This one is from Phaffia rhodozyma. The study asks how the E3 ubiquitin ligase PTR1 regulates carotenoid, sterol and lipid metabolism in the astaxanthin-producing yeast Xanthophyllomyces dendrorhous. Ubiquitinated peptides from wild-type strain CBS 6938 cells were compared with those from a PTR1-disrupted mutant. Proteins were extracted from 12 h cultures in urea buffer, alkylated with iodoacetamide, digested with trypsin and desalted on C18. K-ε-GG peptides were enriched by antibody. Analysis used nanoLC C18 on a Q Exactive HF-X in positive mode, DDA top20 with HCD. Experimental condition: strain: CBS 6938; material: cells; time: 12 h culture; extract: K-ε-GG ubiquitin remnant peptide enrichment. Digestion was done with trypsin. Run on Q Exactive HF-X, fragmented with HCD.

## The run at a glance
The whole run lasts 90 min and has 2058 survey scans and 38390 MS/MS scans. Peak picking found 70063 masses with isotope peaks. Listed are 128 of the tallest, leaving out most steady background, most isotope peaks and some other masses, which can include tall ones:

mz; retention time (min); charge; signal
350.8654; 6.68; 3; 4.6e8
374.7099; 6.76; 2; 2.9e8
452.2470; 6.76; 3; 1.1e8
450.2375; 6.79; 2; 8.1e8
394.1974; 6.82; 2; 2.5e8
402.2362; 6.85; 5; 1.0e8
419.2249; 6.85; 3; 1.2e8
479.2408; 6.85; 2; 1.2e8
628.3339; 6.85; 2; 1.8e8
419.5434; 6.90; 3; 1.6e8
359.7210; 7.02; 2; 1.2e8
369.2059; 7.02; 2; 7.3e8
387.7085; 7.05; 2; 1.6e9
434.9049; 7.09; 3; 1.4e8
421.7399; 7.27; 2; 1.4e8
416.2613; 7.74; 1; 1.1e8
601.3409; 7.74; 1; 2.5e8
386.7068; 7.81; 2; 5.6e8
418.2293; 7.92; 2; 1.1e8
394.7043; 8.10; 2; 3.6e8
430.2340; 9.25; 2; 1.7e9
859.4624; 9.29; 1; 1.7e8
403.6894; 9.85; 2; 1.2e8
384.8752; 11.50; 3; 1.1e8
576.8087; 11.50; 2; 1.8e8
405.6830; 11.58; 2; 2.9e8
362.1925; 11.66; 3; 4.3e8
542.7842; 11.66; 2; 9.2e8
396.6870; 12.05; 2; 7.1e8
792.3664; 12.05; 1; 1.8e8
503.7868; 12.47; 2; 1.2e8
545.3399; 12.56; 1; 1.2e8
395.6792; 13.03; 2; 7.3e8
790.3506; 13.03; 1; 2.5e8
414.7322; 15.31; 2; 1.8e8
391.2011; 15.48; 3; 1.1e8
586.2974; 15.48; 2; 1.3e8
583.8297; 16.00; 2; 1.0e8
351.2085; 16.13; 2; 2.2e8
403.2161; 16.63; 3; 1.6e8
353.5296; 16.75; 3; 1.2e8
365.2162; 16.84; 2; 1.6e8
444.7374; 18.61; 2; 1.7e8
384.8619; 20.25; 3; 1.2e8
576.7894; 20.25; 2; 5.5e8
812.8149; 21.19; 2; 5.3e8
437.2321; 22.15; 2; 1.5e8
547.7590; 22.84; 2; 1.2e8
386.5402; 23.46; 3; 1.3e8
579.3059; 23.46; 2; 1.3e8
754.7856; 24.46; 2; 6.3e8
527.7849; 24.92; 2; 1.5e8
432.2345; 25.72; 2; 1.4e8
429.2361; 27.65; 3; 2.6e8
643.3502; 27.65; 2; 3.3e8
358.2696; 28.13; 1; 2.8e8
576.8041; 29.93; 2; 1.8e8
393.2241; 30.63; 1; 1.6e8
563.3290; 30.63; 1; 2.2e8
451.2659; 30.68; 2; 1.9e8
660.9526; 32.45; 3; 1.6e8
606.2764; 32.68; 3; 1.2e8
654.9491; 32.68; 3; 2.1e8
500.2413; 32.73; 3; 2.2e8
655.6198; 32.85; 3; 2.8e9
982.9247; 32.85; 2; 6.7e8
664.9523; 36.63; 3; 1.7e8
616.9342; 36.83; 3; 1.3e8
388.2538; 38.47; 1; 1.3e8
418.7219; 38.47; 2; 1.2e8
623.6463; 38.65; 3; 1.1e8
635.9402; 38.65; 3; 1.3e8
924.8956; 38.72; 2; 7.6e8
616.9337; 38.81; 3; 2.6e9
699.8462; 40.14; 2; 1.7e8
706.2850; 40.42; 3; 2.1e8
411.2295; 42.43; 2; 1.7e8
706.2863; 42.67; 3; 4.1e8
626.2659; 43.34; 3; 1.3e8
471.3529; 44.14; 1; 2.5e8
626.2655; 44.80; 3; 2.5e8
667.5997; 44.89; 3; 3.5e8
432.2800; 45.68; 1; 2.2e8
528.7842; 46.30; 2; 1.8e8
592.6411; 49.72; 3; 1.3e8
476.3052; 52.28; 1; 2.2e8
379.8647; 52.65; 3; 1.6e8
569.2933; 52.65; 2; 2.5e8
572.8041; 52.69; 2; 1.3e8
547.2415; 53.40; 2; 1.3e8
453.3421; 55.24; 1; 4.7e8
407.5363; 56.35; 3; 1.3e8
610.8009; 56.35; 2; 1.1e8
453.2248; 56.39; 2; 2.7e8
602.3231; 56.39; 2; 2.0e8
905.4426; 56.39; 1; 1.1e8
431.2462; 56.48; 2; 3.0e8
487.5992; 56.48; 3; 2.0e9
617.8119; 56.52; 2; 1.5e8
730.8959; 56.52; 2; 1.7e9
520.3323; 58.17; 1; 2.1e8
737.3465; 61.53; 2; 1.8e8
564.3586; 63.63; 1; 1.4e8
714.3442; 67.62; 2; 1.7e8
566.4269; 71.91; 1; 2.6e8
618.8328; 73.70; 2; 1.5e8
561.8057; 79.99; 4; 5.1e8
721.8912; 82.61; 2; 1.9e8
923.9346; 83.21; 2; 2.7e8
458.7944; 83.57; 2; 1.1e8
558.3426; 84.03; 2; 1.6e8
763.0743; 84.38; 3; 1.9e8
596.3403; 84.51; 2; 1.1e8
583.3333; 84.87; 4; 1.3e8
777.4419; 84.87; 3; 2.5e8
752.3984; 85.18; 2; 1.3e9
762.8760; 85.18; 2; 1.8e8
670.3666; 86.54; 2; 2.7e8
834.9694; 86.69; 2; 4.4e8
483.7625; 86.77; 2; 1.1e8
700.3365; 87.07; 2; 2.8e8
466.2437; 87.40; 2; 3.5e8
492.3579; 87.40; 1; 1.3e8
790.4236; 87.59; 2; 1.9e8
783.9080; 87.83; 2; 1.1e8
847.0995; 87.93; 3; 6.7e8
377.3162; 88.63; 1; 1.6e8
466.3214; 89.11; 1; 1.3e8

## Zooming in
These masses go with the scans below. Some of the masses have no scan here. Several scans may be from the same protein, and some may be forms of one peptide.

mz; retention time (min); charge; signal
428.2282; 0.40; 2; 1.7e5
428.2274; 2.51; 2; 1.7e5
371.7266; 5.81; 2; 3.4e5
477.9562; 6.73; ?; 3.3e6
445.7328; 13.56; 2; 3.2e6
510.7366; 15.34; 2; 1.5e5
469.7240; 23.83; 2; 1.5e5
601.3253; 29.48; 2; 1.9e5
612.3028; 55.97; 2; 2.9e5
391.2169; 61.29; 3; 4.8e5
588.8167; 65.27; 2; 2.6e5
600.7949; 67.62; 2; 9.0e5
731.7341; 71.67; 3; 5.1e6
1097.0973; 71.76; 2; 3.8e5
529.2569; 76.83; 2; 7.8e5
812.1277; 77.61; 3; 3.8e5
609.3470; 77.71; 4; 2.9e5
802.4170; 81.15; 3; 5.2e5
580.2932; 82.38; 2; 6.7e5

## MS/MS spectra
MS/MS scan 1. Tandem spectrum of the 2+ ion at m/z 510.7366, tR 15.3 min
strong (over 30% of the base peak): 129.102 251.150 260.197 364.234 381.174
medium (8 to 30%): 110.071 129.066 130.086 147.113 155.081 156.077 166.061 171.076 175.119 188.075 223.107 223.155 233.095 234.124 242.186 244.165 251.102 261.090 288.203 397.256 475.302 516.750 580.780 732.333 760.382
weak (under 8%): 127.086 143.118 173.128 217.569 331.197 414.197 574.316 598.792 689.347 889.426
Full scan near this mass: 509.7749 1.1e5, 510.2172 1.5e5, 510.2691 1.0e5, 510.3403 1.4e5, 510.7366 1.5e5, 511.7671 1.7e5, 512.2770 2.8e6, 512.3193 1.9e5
Candidates, best first:
1. MEADGSVSPK	secure, 99%
Protein: Valine--tRNA ligase, mitochondrial (A0A0F7SVW6, Phaffia rhodozyma)
Fragment annotation: 129.102 y1-H2O | 147.113 y1 | 760.382 y8 | 233.095 a2 | 261.090 b2 | 244.165 y2 | 130.086 y1-NH3 | 689.347 y7 | 331.197 y3 | 574.316 y6 | 889.426 y9

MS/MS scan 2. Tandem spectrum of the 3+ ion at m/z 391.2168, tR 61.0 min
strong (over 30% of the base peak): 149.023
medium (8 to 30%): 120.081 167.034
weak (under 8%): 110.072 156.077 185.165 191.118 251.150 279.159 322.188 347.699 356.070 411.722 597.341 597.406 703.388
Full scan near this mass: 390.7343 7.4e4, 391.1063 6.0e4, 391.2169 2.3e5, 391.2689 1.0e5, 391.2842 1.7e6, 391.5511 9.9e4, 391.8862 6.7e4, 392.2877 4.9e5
Candidates, best first:
1. FAIHPFVANR	uncertain, 60%
Protein: Valine--tRNA ligase, mitochondrial (A0A0F7SVW6, Phaffia rhodozyma), if the peptide is right
Fragment annotation: 120.081 imm(F) | 703.388 y6 | 110.072 imm(H) | 191.118 a2

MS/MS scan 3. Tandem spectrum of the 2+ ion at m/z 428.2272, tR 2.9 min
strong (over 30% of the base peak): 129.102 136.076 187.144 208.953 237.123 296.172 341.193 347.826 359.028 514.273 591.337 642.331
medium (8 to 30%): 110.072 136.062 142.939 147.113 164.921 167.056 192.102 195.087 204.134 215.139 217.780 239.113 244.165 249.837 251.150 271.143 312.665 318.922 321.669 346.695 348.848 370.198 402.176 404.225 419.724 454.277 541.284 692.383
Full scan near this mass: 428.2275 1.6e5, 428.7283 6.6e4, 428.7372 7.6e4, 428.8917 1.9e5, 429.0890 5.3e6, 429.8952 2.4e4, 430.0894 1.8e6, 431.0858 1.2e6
Candidates, best first:
1. YTHLHGK	secure, 99%
Protein: Valine--tRNA ligase, mitochondrial (A0A0F7SVW6, Phaffia rhodozyma)
Fragment annotation: 136.076 imm(Y) | 296.172 y5^2 | 341.193 y3 | 591.337 y5 | 237.123 a2 | 129.102 y1-H2O | 346.695 y6^2 | 110.072 imm(H) | 204.134 y2 | 454.277 y4 | 692.383 y6 | 147.113 y1 | 402.176 b3

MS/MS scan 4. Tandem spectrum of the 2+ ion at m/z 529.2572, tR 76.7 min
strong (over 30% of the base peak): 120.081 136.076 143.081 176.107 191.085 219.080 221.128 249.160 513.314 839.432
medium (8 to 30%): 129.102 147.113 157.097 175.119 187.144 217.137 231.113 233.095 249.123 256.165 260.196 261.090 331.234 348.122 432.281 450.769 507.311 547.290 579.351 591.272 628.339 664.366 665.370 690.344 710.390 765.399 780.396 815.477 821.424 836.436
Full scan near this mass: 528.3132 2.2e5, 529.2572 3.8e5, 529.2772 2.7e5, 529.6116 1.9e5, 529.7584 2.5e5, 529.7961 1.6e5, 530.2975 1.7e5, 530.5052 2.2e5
Candidates, best first:
1. SMEMFTALK	secure, 99%
Protein: Valine--tRNA ligase, mitochondrial (A0A0F7SVW6, Phaffia rhodozyma)
Fragment annotation: 191.085 a2 | 120.081 imm(F) | 839.432 y7 | 219.080 b2 | 710.390 y6 | 129.102 y1-H2O | 432.281 y4 | 147.113 y1 | 579.351 y5 | 331.234 y3 | 348.122 b3 | 821.424 y7-H2O | 260.196 y2
Probable co-eluting peptide: FTMLSGIAHDPIQR, charge 3, m/z 529.28; its peaks: 175.119 y1 | 249.123 b2 | 513.314 y4 | 628.339 y5 | 765.399 y6 | 836.436 y7

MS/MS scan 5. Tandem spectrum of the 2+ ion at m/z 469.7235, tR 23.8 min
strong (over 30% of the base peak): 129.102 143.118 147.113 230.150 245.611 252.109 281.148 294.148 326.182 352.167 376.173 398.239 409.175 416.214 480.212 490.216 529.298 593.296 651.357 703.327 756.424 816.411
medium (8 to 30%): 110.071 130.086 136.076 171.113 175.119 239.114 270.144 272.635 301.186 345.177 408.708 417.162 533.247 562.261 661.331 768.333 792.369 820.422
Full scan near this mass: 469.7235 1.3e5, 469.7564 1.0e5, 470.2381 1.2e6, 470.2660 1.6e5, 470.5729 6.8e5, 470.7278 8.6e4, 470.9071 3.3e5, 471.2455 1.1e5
Candidates, best first:
1. AVNEAFC(cam)K	outside chance, 35%
Protein: Valine--tRNA ligase, mitochondrial (A0A0F7SVW6, Phaffia rhodozyma), if the peptide is right
Fragment annotation: 129.102 y1-H2O | 143.118 a2 | 147.113 y1 | 768.333 y6 | 130.086 y1-NH3 | 171.113 b2
Probable co-eluting peptide: THHNVGGLLADM(ox)K, charge 3, m/z 470.24; its peaks: 239.114 b2 | 294.148 y2 | 376.173 b3 | 409.175 y3 | 480.212 y4 | 490.216 b4 | 593.296 y5 | 703.327 b7 | 816.411 b8 | 820.422 y8

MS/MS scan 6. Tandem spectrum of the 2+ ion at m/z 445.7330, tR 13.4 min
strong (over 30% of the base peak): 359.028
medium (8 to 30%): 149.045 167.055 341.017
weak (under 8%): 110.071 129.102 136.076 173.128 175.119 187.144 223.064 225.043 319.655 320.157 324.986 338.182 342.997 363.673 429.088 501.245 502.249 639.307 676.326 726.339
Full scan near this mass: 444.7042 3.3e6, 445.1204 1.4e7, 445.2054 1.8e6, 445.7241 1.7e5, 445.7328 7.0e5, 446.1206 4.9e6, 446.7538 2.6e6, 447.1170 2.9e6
Candidates, best first:
1. TIEEATAR	uncertain, 55%
Protein: Valine--tRNA ligase, mitochondrial (A0A0F7SVW6, Phaffia rhodozyma), if the peptide is right
Fragment annotation: 187.144 a2 | 676.326 y6 | 175.119 y1

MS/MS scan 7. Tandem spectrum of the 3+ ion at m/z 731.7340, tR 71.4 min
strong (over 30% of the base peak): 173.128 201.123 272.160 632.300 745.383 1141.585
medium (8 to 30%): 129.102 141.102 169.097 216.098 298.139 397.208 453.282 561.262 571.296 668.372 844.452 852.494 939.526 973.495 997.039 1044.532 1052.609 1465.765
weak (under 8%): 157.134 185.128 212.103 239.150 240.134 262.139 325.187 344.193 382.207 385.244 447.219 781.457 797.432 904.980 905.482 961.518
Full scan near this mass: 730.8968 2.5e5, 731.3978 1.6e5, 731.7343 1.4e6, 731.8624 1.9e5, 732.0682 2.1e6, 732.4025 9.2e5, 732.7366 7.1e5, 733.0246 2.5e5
Candidates, best first:
1. TVALSQKPNIPAEVLANNADK	secure, 99%
Protein: Valine--tRNA ligase, mitochondrial (A0A0F7SVW6, Phaffia rhodozyma)
Fragment annotation: 173.128 a2 | 201.123 b2 | 1141.585 y11 | 272.160 b3 | 632.300 y6 | 745.383 y7 | 298.139 internal-PAE | 1465.765 y14 | 129.102 y1-H2O | 571.296 y11^2 | 997.039 y19^2 | 844.452 y8 | 169.097 internal-PA | 1052.609 b10 | 973.495 y9 | 561.262 y5 | 1044.532 y10 | 397.208 internal-PAEV | 453.282 internal-KPNI | 216.098 internal-SQ | 939.526 b9 | 141.102 internal-PA-CO | 185.128 internal-AL | 325.187 internal-PNI | 905.482 y17^2+i | 797.432 y15^2 | 781.457 b15^2 | 212.103 internal-PN | 904.980 y17^2 | 447.219 y4 | 262.139 y2 | 344.193 internal-SQK | 157.134 internal-AL-CO | 385.244 b4 | 961.518 y18^2

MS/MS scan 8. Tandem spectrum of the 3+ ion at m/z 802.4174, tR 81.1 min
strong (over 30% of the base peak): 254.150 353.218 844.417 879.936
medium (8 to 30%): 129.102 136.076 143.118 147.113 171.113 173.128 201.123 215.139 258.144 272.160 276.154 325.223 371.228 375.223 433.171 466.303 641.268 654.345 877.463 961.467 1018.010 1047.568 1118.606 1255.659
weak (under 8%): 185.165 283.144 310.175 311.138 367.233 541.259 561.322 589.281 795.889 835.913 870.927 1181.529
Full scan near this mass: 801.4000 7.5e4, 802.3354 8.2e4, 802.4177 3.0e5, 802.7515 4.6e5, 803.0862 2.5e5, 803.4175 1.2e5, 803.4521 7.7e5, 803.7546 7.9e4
Candidates, best first:
1. GLTVLYAPGYDHAGISTQSVVEK	secure, 99%
Protein: Valine--tRNA ligase, mitochondrial (A0A0F7SVW6, Phaffia rhodozyma)
Fragment annotation: 844.417 y16^2 | 254.150 b3-H2O | 353.218 b4-H2O | 879.936 y17^2 | 272.160 b3 | 961.467 y18^2 | 1018.010 y19^2 | 375.223 y3 | 371.228 b4 | 171.113 b2 | 1047.568 y10 | 173.128 internal-TV-CO | 143.118 a2 | 201.123 internal-TV | 147.113 y1 | 276.154 y2 | 433.171 internal-PGYD | 136.076 imm(Y) | 877.463 y8 | 258.144 y2-H2O | 641.268 internal-PGYDHA | 1118.606 y11 | 129.102 y1-H2O | 1255.659 y12 | 466.303 b5-H2O | 215.139 internal-LT | 795.889 y15^2 | 870.927 y17-H2O^2 | 561.322 y5

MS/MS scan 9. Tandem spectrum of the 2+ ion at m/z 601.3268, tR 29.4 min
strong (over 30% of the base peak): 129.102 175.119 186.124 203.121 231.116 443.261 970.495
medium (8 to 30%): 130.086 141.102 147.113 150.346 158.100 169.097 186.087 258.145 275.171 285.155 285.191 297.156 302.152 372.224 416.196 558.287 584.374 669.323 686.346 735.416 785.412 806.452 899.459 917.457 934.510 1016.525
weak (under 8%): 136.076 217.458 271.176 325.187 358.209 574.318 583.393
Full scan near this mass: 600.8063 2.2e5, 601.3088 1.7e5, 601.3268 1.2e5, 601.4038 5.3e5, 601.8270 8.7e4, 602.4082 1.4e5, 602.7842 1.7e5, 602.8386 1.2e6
Candidates, best first:
1. GKVDLDAEVQK	secure, 99%
Protein: Valine--tRNA ligase, mitochondrial (A0A0F7SVW6, Phaffia rhodozyma)
Fragment annotation: 129.102 y1-H2O | 186.124 b2 | 1016.525 y9 | 917.457 y8 | 169.097 b2-NH3 | 275.171 y2 | 147.113 y1 | 258.145 y2-NH3 | 130.086 y1-NH3 | 285.191 b3 | 574.318 y5
Probable co-eluting peptide: MVANVQDPAQK, charge 2, m/z 600.81; its peaks: 231.116 b2 | 302.152 b3 | 416.196 b4 | 443.261 y4 | 558.287 y5 | 686.346 y6 | 785.412 y7 | 899.459 y8 | 970.495 y9

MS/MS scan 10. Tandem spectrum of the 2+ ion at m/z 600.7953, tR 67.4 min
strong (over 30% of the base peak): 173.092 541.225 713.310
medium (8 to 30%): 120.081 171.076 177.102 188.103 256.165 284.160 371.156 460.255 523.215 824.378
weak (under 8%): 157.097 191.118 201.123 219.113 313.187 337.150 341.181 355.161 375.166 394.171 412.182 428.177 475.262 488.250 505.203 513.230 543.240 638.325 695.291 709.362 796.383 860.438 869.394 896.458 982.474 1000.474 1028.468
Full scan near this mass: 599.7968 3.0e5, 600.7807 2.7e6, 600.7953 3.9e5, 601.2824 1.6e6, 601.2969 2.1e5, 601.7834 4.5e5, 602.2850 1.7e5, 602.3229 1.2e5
Candidates, best first:
1. FALC(cam)AYSGVGR	probable, 90%
Protein: Valine--tRNA ligase, mitochondrial (A0A0F7SVW6, Phaffia rhodozyma)
Fragment annotation: 120.081 imm(F) | 709.362 y7 | 869.394 y8 | 219.113 b2 | 638.325 y6 | 982.474 y9 | 191.118 a2 | 475.262 y5

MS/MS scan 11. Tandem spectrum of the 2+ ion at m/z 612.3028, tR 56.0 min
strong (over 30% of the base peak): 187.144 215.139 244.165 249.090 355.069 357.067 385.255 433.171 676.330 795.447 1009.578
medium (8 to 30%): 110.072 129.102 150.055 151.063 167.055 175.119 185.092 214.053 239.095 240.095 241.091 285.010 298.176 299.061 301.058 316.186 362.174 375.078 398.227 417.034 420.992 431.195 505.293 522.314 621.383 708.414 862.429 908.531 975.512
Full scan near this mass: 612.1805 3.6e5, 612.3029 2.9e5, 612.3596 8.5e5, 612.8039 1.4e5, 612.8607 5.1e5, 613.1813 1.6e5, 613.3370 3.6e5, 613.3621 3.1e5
Candidates, best first:
1. TM(ox)LSVPGYDPK	probable, 90%
Protein: Valine--tRNA ligase, mitochondrial (A0A0F7SVW6, Phaffia rhodozyma)
Fragment annotation: 676.330 y6 | 244.165 y2 | 249.090 b2 | 298.176 b3-CH4SO | 975.512 y9 | 129.102 y1-H2O | 862.429 y8 | 431.195 b4-H2O | 362.174 b3 | 185.092 b2-CH4SO
Probable co-eluting peptide: TLTLSSVHPIR, charge 2, m/z 612.36; its peaks: 175.119 y1 | 215.139 b2 | 316.186 b3 | 385.255 y3 | 522.314 y4 | 621.383 y5 | 708.414 y6 | 795.447 y7 | 908.531 y8 | 1009.578 y9

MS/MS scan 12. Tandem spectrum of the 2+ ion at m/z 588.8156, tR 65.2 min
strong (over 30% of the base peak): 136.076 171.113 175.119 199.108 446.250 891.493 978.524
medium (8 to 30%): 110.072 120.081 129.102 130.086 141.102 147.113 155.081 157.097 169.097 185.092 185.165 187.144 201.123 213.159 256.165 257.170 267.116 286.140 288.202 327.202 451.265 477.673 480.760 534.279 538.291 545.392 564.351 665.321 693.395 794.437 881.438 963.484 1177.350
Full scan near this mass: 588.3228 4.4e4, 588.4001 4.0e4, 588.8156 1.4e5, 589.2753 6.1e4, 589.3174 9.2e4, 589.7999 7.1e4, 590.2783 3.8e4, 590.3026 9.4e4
Candidates, best first:
1. TPSPTEILYR	secure, 99%
Protein: Ribonucleases P/MRP protein subunit (A0A0F7SV89, Phaffia rhodozyma)
Fragment annotation: 891.493 y7 | 199.108 b2 | 446.250 y7^2 | 978.524 y8 | 171.113 a2 | 136.076 imm(Y) | 175.119 y1 | 794.437 y6 | 286.140 b3 | 157.097 internal-PS-CO | 185.092 internal-PS | 693.395 y5 | 564.351 y4 | 480.760 y8-H2O^2 | 451.265 y3 | 538.291 y9^2

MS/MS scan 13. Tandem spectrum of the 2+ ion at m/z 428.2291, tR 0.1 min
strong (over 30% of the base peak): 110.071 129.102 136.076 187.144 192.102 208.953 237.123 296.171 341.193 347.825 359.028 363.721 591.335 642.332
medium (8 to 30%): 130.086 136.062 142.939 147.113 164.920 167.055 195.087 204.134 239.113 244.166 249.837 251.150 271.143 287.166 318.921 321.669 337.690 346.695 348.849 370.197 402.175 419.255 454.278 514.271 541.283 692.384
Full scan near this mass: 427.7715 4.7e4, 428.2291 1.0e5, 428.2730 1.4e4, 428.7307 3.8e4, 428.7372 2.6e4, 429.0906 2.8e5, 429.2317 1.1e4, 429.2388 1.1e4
The same precursor as scan 3, but 3 min earlier. The peaks in common include scan 3's y1, y2, y3, y4, y5, y5^2, y6 and y6^2.
Candidates, best first:
1. YTHLHGK	secure, 99%
Protein: Valine--tRNA ligase, mitochondrial (A0A0F7SVW6, Phaffia rhodozyma)
Fragment annotation: 136.076 imm(Y) | 296.171 y5^2 | 341.193 y3 | 591.335 y5 | 237.123 a2 | 110.071 imm(H) | 129.102 y1-H2O | 346.695 y6^2 | 204.134 y2 | 454.278 y4 | 692.384 y6 | 147.113 y1 | 402.175 b3 | 130.086 y1-NH3 | 337.690 y6-H2O^2

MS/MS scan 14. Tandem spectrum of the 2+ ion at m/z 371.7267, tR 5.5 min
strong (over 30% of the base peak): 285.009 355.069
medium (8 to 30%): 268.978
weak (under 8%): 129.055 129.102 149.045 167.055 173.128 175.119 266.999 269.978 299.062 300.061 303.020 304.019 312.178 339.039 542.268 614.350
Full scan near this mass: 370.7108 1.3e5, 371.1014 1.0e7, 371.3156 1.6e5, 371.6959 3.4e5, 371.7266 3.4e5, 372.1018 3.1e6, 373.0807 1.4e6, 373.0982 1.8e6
Candidates, best first:
1. SIGPALGK	uncertain, 40%
Protein: Ribonucleases P/MRP protein subunit (A0A0F7SV89, Phaffia rhodozyma), if the peptide is right
Fragment annotation: 173.128 a2 | 129.102 y1-H2O

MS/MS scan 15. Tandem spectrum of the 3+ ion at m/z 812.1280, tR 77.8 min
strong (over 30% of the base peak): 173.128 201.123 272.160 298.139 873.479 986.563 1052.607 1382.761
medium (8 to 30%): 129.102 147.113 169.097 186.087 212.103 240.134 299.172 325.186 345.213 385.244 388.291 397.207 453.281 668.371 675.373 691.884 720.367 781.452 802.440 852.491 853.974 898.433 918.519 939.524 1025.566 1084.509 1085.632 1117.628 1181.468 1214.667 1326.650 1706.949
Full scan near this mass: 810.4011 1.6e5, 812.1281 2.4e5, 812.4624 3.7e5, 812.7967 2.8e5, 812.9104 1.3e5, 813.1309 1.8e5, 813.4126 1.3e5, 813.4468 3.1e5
Against scan 7, this peptide measures about 241.18 Da heavier. Shared peaks include that scan's b2, b3, b4, b9, b10 and b15^2. Shifted by that mass: scan 7's y5 to 802.440 (y7 here), y6 to 873.479 (y8 here), y7 to 986.563 (y9 here), y8 to 1085.632 (y10 here), y9 to 1214.667 (y11 here).
Candidates, best first:
1. TVALSQKPNIPAEVLANNADKLK	secure, 99%
Protein: Valine--tRNA ligase, mitochondrial (A0A0F7SVW6, Phaffia rhodozyma)
Fragment annotation: 173.128 a2 | 272.160 b3 | 201.123 b2 | 873.479 y8 | 298.139 internal-PAE | 1382.761 y13 | 1052.607 b10 | 986.563 y9 | 1117.628 y21^2 | 691.884 y13^2 | 802.440 y7 | 853.974 y16^2 | 129.102 y1-H2O | 186.087 internal-AN | 1085.632 y10 | 397.207 internal-PAEV | 388.291 y3 | 1025.566 y19^2 | 325.186 internal-PNI | 299.172 internal-LAN | 1706.949 y16 | 169.097 internal-PA | 385.244 b4 | 939.524 b9 | 212.103 internal-PN | 675.373 b13^2 | 147.113 y1 | 781.452 b15^2 | 453.281 internal-KPNI | 1214.667 y11

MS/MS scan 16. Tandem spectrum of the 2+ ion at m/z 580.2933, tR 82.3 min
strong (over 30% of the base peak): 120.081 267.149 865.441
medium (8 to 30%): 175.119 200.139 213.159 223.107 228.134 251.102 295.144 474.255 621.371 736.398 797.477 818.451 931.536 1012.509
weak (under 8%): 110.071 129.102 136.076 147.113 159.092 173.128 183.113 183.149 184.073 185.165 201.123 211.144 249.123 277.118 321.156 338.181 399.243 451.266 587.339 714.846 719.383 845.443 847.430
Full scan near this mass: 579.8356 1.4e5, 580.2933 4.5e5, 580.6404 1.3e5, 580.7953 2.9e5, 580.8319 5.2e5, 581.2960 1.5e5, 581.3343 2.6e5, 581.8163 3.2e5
Candidates, best first:
1. FFEDGLIYR	secure, 99%
Protein: Valine--tRNA ligase, mitochondrial (A0A0F7SVW6, Phaffia rhodozyma)
Fragment annotation: 120.081 imm(F) | 267.149 a2 | 865.441 y7 | 621.371 y5 | 736.398 y6 | 1012.509 y8 | 175.119 y1 | 295.144 b2 | 847.430 y7-H2O | 136.076 imm(Y) | 451.266 y3 | 249.123 internal-FE-CO | 338.181 y2 | 277.118 internal-FE | 321.156 y2-NH3

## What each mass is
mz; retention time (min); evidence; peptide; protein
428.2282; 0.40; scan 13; YTHLHGK; Valine--tRNA ligase, mitochondrial (A0A0F7SVW6)
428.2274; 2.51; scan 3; YTHLHGK; Valine--tRNA ligase, mitochondrial (A0A0F7SVW6)
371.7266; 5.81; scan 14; SIGPALGK (only a guess); Ribonucleases P/MRP protein subunit (A0A0F7SV89), if the peptide is right
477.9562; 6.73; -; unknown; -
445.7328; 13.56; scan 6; TIEEATAR (uncertain); Valine--tRNA ligase, mitochondrial (A0A0F7SVW6), if the peptide is right
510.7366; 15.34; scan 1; MEADGSVSPK; Valine--tRNA ligase, mitochondrial (A0A0F7SVW6)
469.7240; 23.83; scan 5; AVNEAFC(cam)K (only a guess); Valine--tRNA ligase, mitochondrial (A0A0F7SVW6), if the peptide is right
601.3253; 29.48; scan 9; GKVDLDAEVQK; Valine--tRNA ligase, mitochondrial (A0A0F7SVW6)
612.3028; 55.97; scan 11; TM(ox)LSVPGYDPK; Valine--tRNA ligase, mitochondrial (A0A0F7SVW6)
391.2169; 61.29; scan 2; FAIHPFVANR (uncertain); Valine--tRNA ligase, mitochondrial (A0A0F7SVW6), if the peptide is right
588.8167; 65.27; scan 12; TPSPTEILYR; Ribonucleases P/MRP protein subunit (A0A0F7SV89)
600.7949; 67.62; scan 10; FALC(cam)AYSGVGR; Valine--tRNA ligase, mitochondrial (A0A0F7SVW6)
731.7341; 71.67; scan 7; TVALSQKPNIPAEVLANNADK; Valine--tRNA ligase, mitochondrial (A0A0F7SVW6)
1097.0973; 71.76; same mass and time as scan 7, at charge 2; TVALSQKPNIPAEVLANNADK; Valine--tRNA ligase, mitochondrial (A0A0F7SVW6)
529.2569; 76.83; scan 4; SMEMFTALK; Valine--tRNA ligase, mitochondrial (A0A0F7SVW6)
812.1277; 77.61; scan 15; TVALSQKPNIPAEVLANNADKLK; Valine--tRNA ligase, mitochondrial (A0A0F7SVW6)
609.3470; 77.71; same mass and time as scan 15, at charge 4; TVALSQKPNIPAEVLANNADKLK; Valine--tRNA ligase, mitochondrial (A0A0F7SVW6)
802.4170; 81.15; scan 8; GLTVLYAPGYDHAGISTQSVVEK; Valine--tRNA ligase, mitochondrial (A0A0F7SVW6)
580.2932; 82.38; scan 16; FFEDGLIYR; Valine--tRNA ligase, mitochondrial (A0A0F7SVW6)

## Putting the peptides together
- Scans 1, 3, 4, 7, 8, 9, 10, 11, 13, 15 and 16: 10 peptides of Valine--tRNA ligase, mitochondrial (A0A0F7SVW6, Phaffia rhodozyma). These scans cover residues 144-153, 191-213, 281-289, 318-328, 375-381, 741-751, 1010-1020, 1035-1057 and 1069-1077 of its 1077 residues. Scans 2, 5 and 6 may belong here too.